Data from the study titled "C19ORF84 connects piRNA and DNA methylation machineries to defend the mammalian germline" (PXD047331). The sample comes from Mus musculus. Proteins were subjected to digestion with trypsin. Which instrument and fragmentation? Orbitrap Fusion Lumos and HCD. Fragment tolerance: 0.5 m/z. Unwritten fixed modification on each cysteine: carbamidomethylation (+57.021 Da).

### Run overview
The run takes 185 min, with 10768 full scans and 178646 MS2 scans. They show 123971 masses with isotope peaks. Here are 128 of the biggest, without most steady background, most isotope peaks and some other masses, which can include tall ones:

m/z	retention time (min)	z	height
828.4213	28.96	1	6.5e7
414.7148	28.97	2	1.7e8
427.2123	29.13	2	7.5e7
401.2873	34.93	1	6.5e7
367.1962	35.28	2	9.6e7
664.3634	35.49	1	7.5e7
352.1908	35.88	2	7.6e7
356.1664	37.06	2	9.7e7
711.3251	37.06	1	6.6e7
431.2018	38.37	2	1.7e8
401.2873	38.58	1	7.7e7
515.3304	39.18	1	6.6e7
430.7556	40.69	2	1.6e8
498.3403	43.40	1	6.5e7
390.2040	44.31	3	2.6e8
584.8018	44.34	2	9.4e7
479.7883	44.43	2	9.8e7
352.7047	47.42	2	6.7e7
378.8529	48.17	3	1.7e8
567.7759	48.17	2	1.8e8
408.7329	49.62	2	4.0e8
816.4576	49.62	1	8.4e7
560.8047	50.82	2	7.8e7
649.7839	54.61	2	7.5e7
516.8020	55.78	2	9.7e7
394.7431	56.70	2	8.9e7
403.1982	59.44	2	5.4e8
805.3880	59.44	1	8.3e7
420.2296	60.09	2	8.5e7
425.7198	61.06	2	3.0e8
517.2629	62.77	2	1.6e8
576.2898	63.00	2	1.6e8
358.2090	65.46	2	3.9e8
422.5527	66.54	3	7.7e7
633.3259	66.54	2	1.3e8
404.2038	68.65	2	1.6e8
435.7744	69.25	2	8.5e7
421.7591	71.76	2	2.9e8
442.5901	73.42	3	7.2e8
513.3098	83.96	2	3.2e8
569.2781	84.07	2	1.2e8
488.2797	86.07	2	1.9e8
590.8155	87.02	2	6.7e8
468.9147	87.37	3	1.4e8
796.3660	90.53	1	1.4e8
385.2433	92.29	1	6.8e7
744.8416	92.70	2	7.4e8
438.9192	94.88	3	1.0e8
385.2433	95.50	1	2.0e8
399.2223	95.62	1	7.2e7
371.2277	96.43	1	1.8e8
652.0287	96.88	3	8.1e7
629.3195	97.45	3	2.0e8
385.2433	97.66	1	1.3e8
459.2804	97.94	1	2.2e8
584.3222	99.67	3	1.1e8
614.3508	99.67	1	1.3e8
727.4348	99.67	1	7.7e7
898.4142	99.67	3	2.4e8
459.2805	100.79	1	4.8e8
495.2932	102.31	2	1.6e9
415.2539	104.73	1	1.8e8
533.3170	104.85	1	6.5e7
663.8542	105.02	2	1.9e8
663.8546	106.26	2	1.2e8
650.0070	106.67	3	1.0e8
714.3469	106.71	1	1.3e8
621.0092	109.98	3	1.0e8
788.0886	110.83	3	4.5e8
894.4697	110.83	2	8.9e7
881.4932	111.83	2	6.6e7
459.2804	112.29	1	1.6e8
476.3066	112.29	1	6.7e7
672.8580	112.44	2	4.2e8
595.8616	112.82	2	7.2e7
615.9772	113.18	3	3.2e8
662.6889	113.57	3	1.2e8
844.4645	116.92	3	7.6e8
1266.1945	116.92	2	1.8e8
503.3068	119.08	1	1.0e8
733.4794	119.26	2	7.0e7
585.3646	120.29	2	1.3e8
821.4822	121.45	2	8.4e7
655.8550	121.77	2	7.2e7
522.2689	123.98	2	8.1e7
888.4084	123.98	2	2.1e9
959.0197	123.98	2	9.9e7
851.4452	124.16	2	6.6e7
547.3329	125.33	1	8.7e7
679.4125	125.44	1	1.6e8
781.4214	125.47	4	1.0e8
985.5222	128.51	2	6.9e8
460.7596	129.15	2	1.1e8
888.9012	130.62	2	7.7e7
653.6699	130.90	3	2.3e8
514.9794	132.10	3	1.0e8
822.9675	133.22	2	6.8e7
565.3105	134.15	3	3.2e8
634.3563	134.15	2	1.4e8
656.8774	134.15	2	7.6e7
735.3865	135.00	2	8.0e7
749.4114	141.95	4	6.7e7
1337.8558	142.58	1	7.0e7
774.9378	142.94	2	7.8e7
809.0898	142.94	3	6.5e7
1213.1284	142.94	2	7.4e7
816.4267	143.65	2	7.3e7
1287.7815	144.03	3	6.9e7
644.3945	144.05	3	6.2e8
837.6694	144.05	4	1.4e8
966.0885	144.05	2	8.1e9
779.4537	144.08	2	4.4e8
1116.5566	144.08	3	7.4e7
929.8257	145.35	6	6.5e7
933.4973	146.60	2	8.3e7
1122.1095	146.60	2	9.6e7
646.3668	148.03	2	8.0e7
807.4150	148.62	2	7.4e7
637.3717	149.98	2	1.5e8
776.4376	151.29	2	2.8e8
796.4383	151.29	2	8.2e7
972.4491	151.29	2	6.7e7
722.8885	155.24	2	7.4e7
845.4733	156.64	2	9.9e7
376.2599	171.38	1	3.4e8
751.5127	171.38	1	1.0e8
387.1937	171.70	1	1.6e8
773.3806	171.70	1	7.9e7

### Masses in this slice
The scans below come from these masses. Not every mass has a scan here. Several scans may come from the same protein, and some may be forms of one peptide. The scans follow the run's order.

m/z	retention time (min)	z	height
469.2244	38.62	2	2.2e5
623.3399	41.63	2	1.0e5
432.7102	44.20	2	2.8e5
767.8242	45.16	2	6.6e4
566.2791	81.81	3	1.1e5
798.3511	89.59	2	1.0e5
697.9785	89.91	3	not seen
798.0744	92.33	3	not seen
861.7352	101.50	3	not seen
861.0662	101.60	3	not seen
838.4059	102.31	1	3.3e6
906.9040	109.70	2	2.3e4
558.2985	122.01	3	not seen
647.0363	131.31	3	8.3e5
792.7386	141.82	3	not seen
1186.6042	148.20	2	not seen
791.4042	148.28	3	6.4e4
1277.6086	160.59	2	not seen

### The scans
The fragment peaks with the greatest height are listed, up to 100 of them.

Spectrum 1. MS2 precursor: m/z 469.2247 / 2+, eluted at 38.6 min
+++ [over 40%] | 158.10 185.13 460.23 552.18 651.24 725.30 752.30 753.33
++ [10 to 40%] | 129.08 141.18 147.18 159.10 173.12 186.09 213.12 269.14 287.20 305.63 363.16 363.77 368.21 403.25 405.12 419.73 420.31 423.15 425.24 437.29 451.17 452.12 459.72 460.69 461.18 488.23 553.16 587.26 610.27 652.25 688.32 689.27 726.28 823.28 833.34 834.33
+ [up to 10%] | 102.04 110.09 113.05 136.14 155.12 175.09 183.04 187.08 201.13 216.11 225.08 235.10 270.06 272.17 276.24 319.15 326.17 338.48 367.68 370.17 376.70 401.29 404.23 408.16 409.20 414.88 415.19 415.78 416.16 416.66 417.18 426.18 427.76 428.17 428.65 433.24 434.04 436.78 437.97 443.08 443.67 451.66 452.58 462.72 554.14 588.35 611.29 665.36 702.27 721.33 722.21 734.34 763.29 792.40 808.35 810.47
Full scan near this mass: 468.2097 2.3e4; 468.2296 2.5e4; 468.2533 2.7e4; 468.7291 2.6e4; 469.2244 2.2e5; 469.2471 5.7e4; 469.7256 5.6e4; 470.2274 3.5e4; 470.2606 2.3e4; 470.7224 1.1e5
Fragment matches: y_1+ 175.09, y_2+ 276.24, y_3+ 423.15, y_4+ 552.18, y_5+ 651.24, y_5++ 326.17, y_6+ 752.30, y_7+ 823.28, b_3+ 287.20, b_7+ 763.29, y_3-H2O+ 405.12, y_6-H2O+ 734.34, b_3-H2O+ 269.14, a_2+ 158.10, p-H2O++ 460.23, y_4+ iso1 553.16, y_5+ iso1 652.25, y_6+ iso1 753.33
Interpretation: NATVEM[Oxidation]TR (prob. 99%)

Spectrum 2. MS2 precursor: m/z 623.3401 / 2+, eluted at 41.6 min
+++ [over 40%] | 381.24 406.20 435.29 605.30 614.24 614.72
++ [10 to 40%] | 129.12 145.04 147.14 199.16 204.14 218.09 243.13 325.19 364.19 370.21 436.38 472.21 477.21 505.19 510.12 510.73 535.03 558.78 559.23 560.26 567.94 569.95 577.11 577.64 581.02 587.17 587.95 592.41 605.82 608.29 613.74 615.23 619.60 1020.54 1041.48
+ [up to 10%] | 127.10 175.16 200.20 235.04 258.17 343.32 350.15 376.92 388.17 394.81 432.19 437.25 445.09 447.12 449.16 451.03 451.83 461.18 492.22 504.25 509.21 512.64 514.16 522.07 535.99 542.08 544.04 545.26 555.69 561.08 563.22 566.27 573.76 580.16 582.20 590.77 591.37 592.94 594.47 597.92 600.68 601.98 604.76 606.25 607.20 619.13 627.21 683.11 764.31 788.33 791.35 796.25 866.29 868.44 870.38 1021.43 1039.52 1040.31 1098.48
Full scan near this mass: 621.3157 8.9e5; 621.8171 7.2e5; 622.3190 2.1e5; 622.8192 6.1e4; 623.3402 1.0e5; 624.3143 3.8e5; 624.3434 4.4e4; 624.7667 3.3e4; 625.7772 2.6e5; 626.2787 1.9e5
Fragment matches: no assignments
Interpretation: unidentified

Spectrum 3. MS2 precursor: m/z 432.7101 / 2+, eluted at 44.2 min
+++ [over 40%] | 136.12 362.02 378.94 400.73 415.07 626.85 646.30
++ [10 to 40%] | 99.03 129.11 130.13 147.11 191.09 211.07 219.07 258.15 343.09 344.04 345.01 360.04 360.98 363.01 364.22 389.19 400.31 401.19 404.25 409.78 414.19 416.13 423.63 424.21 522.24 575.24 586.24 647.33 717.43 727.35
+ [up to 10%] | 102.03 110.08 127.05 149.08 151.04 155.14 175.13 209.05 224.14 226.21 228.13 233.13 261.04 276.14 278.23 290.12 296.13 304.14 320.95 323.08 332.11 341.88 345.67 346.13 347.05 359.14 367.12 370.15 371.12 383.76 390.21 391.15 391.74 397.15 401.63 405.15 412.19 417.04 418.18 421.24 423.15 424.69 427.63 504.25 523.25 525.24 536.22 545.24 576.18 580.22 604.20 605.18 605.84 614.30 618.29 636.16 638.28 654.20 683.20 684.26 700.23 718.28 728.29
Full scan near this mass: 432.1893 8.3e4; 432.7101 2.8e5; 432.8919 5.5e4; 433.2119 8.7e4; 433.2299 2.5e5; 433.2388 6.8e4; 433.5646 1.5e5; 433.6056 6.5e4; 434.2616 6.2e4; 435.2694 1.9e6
Fragment matches: y_1+ 147.11, y_2+ 276.14, y_3+ 389.19, y_4+ 504.25, y_5+ 575.24, y_6+ 646.30, y_7+ 717.43, b_2+ 219.07, b_3+ 290.12, y_1-H2O+ 129.11, y_2-H2O+ 258.15, b_4-H2O+ 343.09, b_7-H2O+ 700.23, a_2+ 191.09, p-H2O++ 423.63, y_5+ iso1 576.18, y_6+ iso1 647.33
Interpretation: M[Oxidation]AAADIEK (prob. 99%)

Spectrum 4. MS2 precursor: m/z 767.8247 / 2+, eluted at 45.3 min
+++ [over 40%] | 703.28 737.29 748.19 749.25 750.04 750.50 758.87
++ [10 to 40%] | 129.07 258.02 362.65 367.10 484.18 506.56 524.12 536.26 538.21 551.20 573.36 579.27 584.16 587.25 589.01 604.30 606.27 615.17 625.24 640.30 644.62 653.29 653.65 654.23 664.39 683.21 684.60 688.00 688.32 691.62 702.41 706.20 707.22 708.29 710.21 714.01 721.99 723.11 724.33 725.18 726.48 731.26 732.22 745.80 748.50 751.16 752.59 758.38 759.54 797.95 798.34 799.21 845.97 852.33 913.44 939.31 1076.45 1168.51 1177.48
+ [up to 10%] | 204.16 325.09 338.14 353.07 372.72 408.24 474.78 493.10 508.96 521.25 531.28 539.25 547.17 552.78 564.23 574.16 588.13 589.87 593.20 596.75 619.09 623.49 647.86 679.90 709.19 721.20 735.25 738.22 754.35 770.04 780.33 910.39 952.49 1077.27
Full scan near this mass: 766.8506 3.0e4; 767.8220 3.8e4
Fragment matches: y_3+ 367.10, y_6+ 640.30, y_7+ 737.29, y_8+ 852.33, y_9+ 939.31, y_10+ 1076.45, y_11+ 1177.48, y_13++ 653.29, b_8+ 683.21, b_9+ 798.34, b_13+ 1168.51, y_1-H2O+ 129.07, y_5-H2O+ 551.20, p-H2O++ 758.87, y_7+ iso1 738.22, b_9+ iso1 799.21, y_10+ iso1 1077.27
Interpretation: GGDGATHSDPASDGYK (prob. 99%)

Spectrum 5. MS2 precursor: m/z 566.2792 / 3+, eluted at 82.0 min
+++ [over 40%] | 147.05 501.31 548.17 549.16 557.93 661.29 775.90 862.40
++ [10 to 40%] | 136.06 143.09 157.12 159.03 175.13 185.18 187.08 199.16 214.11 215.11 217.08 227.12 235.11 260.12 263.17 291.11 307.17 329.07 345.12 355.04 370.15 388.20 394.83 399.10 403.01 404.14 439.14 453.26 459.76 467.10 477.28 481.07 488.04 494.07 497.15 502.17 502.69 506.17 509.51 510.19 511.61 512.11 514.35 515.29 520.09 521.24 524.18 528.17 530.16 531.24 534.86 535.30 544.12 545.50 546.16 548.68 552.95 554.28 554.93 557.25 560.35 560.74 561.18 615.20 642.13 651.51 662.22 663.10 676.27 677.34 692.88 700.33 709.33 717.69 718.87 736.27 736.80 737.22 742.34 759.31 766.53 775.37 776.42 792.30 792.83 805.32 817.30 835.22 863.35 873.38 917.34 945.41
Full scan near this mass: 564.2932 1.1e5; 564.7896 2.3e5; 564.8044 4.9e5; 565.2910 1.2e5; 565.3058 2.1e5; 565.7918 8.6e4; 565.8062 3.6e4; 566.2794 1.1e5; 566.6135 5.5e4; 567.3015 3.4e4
Fragment matches: y_1+ 147.05, y_2+ 260.12, y_3+ 388.20, y_4+ 501.31, y_5+ 661.29, y_6+ 775.37, y_7+ 862.40, b_6+ 736.27, y_3-H2O+ 370.15, a_2+ 235.11, y_5+ iso1 662.22, y_7+ iso1 863.35
Interpretation: FDEKESVSNCIQLK (prob. 99%)

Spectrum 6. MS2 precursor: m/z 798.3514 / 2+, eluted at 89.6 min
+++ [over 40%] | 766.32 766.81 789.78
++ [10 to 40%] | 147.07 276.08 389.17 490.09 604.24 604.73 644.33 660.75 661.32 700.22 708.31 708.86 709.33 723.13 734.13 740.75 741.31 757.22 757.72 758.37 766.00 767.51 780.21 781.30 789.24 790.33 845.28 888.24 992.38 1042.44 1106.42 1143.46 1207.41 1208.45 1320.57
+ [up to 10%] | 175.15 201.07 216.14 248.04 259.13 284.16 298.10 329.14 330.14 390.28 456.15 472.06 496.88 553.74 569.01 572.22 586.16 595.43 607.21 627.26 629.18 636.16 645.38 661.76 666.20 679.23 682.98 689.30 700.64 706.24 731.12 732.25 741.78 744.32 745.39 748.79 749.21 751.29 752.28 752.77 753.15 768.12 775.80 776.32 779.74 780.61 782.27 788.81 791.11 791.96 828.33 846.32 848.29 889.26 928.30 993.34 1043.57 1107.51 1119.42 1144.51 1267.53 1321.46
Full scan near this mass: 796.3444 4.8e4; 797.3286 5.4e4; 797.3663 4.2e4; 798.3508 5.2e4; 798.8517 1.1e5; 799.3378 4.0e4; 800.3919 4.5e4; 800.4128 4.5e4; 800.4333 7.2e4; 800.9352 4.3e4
Fragment matches: y_1+ 175.15, y_2+ 276.08, y_3+ 389.17, y_6+ 708.31, y_7+ 845.28, y_8+ 992.38, y_10+ 1208.45, y_10++ 604.73, y_11++ 661.32, y_12++ 741.31, b_5+ 604.24, b_6+ 751.29, b_7+ 888.24, b_10+ 1207.41, b_11+ 1320.57, y_2-NH3+ 259.13, y_7-NH3+ 828.33, b_4-NH3+ 472.06, b_5-H2O+ 586.16, b_6-NH3+ 734.13, b_8-NH3+ 928.30, p-H2O++ 789.24, p-NH3++ 790.33, y_3+ iso1 390.28, b_6+ iso1 752.28, y_7+ iso1 846.32, b_7+ iso1 889.26, y_8+ iso1 993.34
Interpretation: NCLTN[Deamidated]FHGM[Oxidation]DLTR (prob. 65%); alternatively N[Deamidated]CLTNFHGM[Oxidation]DLTR (prob. 25%)
The doubt is over which residue is modified.

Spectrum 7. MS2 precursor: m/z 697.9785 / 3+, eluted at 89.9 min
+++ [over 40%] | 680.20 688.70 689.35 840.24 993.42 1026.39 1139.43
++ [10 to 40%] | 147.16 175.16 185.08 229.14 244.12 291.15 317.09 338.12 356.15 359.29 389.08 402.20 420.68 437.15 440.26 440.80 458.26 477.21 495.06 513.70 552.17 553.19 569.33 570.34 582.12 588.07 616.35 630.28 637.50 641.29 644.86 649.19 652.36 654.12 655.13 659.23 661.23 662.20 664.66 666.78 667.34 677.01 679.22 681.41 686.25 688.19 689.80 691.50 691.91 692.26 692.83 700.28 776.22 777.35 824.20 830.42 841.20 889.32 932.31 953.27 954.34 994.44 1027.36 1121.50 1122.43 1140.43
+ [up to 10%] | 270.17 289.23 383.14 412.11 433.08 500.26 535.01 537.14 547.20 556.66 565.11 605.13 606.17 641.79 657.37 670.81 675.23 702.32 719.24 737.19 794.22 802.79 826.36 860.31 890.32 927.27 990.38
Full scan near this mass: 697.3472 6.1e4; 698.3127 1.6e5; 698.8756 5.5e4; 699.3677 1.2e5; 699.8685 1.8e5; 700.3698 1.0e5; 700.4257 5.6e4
Fragment matches: y_1+ 175.16, y_3+ 437.15, y_4+ 552.17, y_5+ 680.20, y_6+ 840.24, y_7+ 953.27, y_12++ 719.24, b_9+ 1026.39, b_9++ 513.70, b_10+ 1139.43, b_10++ 570.34, y_5-H2O+ 662.20, b_10-H2O+ 1121.50, p-H2O+++ 692.26, y_6+ iso1 841.20, y_7+ iso1 954.34, b_9+ iso1 1027.36, b_10+ iso1 1140.43
Interpretation: ELHQFAQDGLICQDM[Oxidation]DR (prob. 99%)

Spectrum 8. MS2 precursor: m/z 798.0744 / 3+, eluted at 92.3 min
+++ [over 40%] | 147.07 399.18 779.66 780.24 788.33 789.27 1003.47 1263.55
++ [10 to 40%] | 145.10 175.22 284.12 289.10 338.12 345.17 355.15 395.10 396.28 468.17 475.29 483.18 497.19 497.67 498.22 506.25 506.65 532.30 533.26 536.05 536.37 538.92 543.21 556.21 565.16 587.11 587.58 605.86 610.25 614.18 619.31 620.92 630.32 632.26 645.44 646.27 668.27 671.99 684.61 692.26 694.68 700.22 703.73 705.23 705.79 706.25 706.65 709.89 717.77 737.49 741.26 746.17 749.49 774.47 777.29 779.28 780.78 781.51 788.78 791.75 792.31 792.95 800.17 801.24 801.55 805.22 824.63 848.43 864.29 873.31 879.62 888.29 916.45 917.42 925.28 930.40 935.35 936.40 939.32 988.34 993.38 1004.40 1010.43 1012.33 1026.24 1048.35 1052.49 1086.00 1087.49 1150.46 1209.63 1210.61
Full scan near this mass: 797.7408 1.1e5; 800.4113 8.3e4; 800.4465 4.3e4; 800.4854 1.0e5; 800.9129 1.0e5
Fragment matches: y_1+ 147.07, y_5+ 532.30, y_6+ 645.44, y_8+ 801.24, y_9+ 916.45, y_10+ 1003.47, y_11+ 1150.46, y_12+ 1263.55, y_12++ 632.26, y_20++ 1026.24, b_16++ 824.63, b_18++ 930.40, b_10-NH3+ 1012.33, y_10+ iso1 1004.40
Interpretation: NPKPSSETSTVLM[Oxidation]SDGVLSQAVK isolated at M+1 (prob. 55%)

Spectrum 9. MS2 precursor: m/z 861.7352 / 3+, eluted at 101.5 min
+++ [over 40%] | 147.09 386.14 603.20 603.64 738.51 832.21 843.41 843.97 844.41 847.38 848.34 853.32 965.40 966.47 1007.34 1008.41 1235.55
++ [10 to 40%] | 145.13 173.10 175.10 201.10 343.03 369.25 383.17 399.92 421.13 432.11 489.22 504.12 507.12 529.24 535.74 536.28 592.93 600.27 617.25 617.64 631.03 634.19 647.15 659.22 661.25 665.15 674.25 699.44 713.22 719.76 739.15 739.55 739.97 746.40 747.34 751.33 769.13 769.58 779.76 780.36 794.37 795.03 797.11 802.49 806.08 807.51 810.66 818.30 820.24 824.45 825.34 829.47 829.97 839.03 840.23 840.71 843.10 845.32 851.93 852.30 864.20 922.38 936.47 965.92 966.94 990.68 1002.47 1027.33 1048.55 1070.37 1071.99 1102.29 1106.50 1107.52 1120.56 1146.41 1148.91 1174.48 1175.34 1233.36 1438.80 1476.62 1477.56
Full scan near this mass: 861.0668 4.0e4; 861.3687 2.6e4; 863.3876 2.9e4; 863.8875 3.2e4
Fragment matches: y_1+ 175.10, y_3+ 386.14, y_5+ 659.22, y_6+ 746.40, y_7+ 847.38, y_8+ 1007.34, y_9+ 1106.50, y_10+ 1235.55, y_13++ 829.97, b_2+ 173.10, b_10++ 535.74, b_11++ 617.25, b_13++ 738.51, a_2+ 145.13, y_7+ iso1 848.34, y_8+ iso1 1008.41, y_9+ iso1 1107.52
Interpretation: TAISELHGNM[Oxidation]YIEVCTSCIPNR isolated at M+2 (prob. 98%)

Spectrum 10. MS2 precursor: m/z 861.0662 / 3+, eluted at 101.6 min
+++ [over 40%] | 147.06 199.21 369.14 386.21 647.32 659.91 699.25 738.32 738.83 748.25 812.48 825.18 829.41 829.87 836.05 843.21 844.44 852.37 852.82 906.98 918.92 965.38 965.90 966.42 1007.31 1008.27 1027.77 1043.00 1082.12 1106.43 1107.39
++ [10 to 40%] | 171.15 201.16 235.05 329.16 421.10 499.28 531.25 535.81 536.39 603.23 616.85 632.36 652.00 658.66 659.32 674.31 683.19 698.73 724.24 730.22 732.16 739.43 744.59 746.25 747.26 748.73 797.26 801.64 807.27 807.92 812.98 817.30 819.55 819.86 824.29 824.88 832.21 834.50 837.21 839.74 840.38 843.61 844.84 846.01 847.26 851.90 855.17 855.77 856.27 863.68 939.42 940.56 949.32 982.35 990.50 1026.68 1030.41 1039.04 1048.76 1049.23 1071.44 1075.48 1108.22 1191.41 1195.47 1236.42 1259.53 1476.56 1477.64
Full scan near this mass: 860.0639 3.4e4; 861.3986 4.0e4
Fragment matches: y_3+ 386.21, y_4+ 499.28, y_5+ 659.32, y_6+ 746.25, y_7+ 847.26, y_8+ 1007.31, y_9+ 1106.43, y_13++ 829.87, b_10++ 535.81, b_13++ 738.32, p-H2O+++ 855.17, y_9+ iso1 1107.39
Interpretation: TAISELHGNM[Oxidation]YIEVCTSCIPNR (prob. 99%)

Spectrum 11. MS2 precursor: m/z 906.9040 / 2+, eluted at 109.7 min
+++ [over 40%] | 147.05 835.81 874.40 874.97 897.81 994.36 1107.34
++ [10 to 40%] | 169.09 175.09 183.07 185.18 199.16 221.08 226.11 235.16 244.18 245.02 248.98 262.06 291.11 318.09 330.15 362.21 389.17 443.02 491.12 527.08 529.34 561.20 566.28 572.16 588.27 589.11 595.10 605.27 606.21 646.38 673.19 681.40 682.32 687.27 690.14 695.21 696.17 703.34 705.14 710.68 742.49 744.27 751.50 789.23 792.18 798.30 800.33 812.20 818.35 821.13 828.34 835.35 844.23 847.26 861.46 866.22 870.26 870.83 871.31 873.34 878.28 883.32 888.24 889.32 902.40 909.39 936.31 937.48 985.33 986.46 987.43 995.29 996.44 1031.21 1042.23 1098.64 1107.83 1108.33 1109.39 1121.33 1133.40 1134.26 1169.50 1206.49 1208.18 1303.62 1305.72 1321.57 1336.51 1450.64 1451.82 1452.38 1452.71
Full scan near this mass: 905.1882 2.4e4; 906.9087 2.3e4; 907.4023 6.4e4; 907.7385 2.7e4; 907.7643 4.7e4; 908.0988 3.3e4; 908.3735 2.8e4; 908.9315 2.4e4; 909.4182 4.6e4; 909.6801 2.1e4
Fragment matches: y_1+ 175.09, y_5+ 695.21, y_8+ 994.36, y_9+ 1107.34, y_10+ 1206.49, y_11+ 1321.57, y_12+ 1450.64, b_2+ 248.98, b_3+ 362.21, b_4+ 491.12, b_5+ 606.21, b_6+ 705.14, b_7+ 818.35, y_2-NH3+ 318.09, b_5-H2O+ 588.27, b_6-H2O+ 687.27, b_7-H2O+ 800.33, a_2+ 221.08, p-H2O++ 897.81, y_8+ iso1 995.29, y_12+ iso1 1451.82
Interpretation: M[Oxidation]TIEDVLSPDTCVCR isolated at M+1 (prob. 99%)

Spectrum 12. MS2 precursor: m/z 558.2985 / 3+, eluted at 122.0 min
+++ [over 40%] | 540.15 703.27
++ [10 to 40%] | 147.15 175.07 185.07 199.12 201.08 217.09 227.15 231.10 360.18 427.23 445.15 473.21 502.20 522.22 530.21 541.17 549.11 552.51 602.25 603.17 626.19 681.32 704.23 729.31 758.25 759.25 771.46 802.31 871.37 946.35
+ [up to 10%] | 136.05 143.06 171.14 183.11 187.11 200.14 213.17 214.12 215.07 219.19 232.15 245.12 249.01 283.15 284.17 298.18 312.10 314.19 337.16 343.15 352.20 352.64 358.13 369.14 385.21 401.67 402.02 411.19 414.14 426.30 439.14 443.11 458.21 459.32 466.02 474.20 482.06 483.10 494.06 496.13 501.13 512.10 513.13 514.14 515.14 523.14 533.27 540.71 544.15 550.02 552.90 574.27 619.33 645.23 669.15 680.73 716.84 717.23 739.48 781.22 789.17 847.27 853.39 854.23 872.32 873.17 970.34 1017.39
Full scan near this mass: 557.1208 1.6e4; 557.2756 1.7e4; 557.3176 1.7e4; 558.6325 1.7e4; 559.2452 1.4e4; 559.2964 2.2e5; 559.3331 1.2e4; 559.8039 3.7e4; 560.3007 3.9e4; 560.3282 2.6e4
Fragment matches: y_1+ 175.07, y_3+ 360.18, y_4+ 473.21, y_5+ 602.25, y_6+ 703.27, y_7+ 802.31, y_7++ 401.67, y_8++ 458.21, b_2+ 227.15, b_3+ 298.18, b_4+ 427.23, b_5+ 514.14, b_7+ 758.25, b_8+ 871.37, b_9+ 970.34, y_3-NH3+ 343.15, b_8-H2O+ 853.39, a_2+ 199.12, p-H2O+++ 552.51, y_4+ iso1 474.20, y_5+ iso1 603.17, y_6+ iso1 704.23, b_7+ iso1 759.25, b_8+ iso1 872.32
Interpretation: LLAESEDLVTELQGR (prob. 99%)

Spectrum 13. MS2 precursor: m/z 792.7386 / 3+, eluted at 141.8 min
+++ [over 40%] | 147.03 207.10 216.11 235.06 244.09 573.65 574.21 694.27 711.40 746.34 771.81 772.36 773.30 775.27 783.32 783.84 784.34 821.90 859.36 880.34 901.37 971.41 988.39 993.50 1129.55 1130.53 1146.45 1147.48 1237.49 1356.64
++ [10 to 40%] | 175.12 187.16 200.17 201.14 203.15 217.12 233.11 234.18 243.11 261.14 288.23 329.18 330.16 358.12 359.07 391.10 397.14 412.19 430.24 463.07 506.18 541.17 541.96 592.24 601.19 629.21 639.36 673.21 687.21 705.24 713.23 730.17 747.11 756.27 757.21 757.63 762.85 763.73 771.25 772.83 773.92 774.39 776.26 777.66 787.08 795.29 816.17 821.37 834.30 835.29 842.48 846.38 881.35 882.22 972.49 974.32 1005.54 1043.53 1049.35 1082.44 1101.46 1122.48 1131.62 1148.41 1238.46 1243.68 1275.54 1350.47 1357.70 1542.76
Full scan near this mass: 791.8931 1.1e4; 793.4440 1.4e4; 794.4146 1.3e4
Fragment matches: y_1+ 147.03, y_2+ 244.09, y_3+ 391.10, y_6+ 746.34, y_7+ 859.36, y_8+ 1049.35, y_9+ 1146.45, y_10+ 1275.54, y_13+ 1542.76, y_13++ 772.36, y_16++ 974.32, b_2+ 216.11, b_3+ 329.18, b_6+ 687.21, b_7+ 834.30, b_9+ 988.39, b_10+ 1101.46, b_14++ 816.17, b_17++ 993.50, y_10-H2O++ 629.21, y_13-H2O++ 762.85, b_4-H2O+ 412.19, b_5-H2O+ 541.17, b_4+ or y_7++ 430.24
Interpretation: SQLTEQFPGIEPW[Trp->Kynurenin]LNQIM[Oxidation]PK (prob. 90%)

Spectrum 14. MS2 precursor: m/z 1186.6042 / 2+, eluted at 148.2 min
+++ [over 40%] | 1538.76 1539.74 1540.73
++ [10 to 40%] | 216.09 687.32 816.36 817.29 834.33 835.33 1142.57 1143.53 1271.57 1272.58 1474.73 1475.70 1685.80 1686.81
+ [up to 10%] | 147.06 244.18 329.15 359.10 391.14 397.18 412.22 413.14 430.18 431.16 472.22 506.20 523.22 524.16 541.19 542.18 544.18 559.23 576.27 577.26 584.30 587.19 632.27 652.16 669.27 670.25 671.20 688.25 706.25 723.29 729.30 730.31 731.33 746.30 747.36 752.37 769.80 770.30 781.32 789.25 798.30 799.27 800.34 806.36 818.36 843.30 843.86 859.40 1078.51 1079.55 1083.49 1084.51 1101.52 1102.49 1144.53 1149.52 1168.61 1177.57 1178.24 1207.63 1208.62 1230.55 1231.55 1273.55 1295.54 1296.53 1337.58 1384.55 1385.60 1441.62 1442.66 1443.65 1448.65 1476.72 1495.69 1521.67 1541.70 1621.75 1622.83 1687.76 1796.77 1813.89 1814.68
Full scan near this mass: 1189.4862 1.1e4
Compared with scan 13, the neutral mass is about 4.00 Da lighter. Recurring here: scan 13's b_6+, b_7+, b_10+, y_1+, y_2+, y_3+, y_6+ and y_7+. Shifted by that mass: scan 13's y_9+ to 1142.57, y_10+ to 1271.57, y_13+ to 1538.76.
Fragment matches: y_1+ 147.06, y_2+ 244.18, y_3+ 391.14, y_5+ 632.27, y_6+ 746.30, y_7+ 859.40, y_9+ 1142.57, y_10+ 1271.57, y_12+ 1441.62, y_13+ 1538.76, y_14+ 1685.80, y_15+ 1813.89, b_2+ 216.09, b_3+ 329.15, b_4+ 430.18, b_5+ 559.23, b_6+ 687.32, b_7+ 834.33, b_10+ 1101.52, b_11+ 1230.55, y_6-NH3+ 729.30, y_13-NH3+ 1521.67, y_15-NH3+ 1796.77, b_4-H2O+ 412.22, b_5-H2O+ 541.19, b_6-H2O+ 669.27, b_7-H2O+ 816.36, b_10-H2O+ 1083.49, b_10-NH3+ 1084.51, b_13-H2O+ 1495.69, a_7+ 806.36, p-H2O++ 1177.57, b_6+ iso1 688.25, b_7+ iso1 835.33, b_10+ iso1 1102.49, y_9+ iso1 1143.53, b_11+ iso1 1231.55, y_10+ iso1 1272.58, y_12+ iso1 1442.66, y_13+ iso1 1539.74
Interpretation: SQLTEQFPGIEPWLNQIM[Oxidation]PK (prob. 99%)

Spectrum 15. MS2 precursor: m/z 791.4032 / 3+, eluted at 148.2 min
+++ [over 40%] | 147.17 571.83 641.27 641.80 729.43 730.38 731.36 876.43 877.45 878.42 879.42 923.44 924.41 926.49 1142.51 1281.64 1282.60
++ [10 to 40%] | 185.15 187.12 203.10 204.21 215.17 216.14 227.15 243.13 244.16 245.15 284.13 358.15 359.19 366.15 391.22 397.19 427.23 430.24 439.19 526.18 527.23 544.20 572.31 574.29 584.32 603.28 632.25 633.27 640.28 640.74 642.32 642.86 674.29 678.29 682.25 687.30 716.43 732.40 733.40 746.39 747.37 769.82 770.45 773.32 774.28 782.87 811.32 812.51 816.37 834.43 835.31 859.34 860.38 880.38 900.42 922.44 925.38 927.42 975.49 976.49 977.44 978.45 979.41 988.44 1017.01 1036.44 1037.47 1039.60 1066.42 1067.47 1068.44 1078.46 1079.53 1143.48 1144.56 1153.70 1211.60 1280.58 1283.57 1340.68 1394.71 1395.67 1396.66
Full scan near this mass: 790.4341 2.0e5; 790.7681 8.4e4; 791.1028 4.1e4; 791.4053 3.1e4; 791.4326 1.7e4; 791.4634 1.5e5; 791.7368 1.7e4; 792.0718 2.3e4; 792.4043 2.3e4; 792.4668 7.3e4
Same neutral mass as scan 14, at another charge and at about the same time. Recurring here: that scan's b_6+, b_7+, y_1+, y_3+, y_5+, y_6+, y_7+ and y_9+.
Fragment matches: y_1+ 147.17, y_3+ 391.22, y_5+ 632.25, y_6+ 746.39, y_7+ 859.34, y_9+ 1142.51, y_9++ 571.83, y_13++ 769.82, b_4+ 430.24, b_6+ 687.30, b_7+ 834.43, b_9+ 988.44, y_2-NH3+ 227.15, b_7-H2O+ 816.37, y_6+ iso1 747.37, b_7+ iso1 835.31, y_9+ iso1 1143.48
Interpretation: SQLTEQFPGIEPWLNQIM[Oxidation]PK (prob. 99%)

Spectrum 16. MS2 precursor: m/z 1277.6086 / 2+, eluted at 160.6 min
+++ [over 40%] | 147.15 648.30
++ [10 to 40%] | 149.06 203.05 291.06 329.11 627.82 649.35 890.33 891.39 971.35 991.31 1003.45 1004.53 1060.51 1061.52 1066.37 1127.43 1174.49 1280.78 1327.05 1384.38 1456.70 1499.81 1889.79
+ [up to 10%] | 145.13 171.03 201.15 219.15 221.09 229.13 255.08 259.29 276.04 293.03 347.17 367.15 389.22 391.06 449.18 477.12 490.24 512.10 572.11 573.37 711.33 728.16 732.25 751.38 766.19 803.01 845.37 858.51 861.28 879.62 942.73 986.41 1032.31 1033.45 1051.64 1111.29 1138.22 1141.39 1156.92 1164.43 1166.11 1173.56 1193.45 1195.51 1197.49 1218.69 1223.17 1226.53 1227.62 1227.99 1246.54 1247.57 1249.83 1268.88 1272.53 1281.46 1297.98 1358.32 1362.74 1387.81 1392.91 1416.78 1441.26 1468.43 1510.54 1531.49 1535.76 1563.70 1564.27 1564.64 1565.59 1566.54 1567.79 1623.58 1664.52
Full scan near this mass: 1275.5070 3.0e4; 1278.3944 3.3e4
Fragment matches: y_5+ 648.30, y_7+ 890.33, y_8+ 1003.45, y_9+ 1060.51, y_10+ 1173.56, y_12+ 1416.78, y_13+ 1563.70, y_20++ 1197.49, b_2+ 276.04, b_3+ 391.06, b_4+ 490.24, b_8+ 991.31, b_9+ 1138.22, b_14+ 1664.52, y_8-NH3+ 986.41, b_7-NH3+ 861.28, b_16-NH3+ 1889.79, y_5+ iso1 649.35, y_9+ iso1 1061.52
Interpretation: CDDVM[Oxidation]QLLM[Oxidation]NELGLEIPVYNR (prob. 99%)

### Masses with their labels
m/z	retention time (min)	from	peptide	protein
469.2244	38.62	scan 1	NATVEM[Oxidation]TR	Smad2
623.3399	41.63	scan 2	no label	-
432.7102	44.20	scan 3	M[Oxidation]AAADIEK	Mcts2
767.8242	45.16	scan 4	GGDGATHSDPASDGYK	Map7
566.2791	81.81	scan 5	FDEKESVSNCIQLK	Mcts2
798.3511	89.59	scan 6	NCLTN[Deamidated]FHGM[Oxidation]DLTR (site uncertain)	Rps3a
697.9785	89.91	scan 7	ELHQFAQDGLICQDM[Oxidation]DR	Nup188
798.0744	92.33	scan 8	NPKPSSETSTVLM[Oxidation]SDGVLSQAVK isolated at M+1 (uncertain)	Gpkow, if the peptide is right
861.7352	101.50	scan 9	TAISELHGNM[Oxidation]YIEVCTSCIPNR isolated at M+2	Sirt7
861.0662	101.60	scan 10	TAISELHGNM[Oxidation]YIEVCTSCIPNR	Sirt7
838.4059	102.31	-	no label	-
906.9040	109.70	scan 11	M[Oxidation]TIEDVLSPDTCVCR isolated at M+1	Gpkow
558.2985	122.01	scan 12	LLAESEDLVTELQGR	Sirt7
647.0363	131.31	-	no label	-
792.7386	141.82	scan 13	SQLTEQFPGIEPW[Trp->Kynurenin]LNQIM[Oxidation]PK	Mcts2
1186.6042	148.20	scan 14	SQLTEQFPGIEPWLNQIM[Oxidation]PK	Mcts2
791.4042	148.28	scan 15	SQLTEQFPGIEPWLNQIM[Oxidation]PK	Mcts2
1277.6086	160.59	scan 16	CDDVM[Oxidation]QLLM[Oxidation]NELGLEIPVYNR	Sirt7

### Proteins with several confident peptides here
- Scans 3, 5, 13, 14 and 15: 3 peptides of Malignant T-cell-amplified sequence 2 (Mcts2, Q9CQ21). These scans cover residues 5-18, 27-46 and 150-157 of its 181 residues.
- Scans 9, 10, 12 and 16: 3 peptides of NAD-dependent protein deacetylase sirtuin-7 (Sirt7, Q8BKJ9). These scans cover residues 51-65, 182-203 and 316-336 of its 402 residues.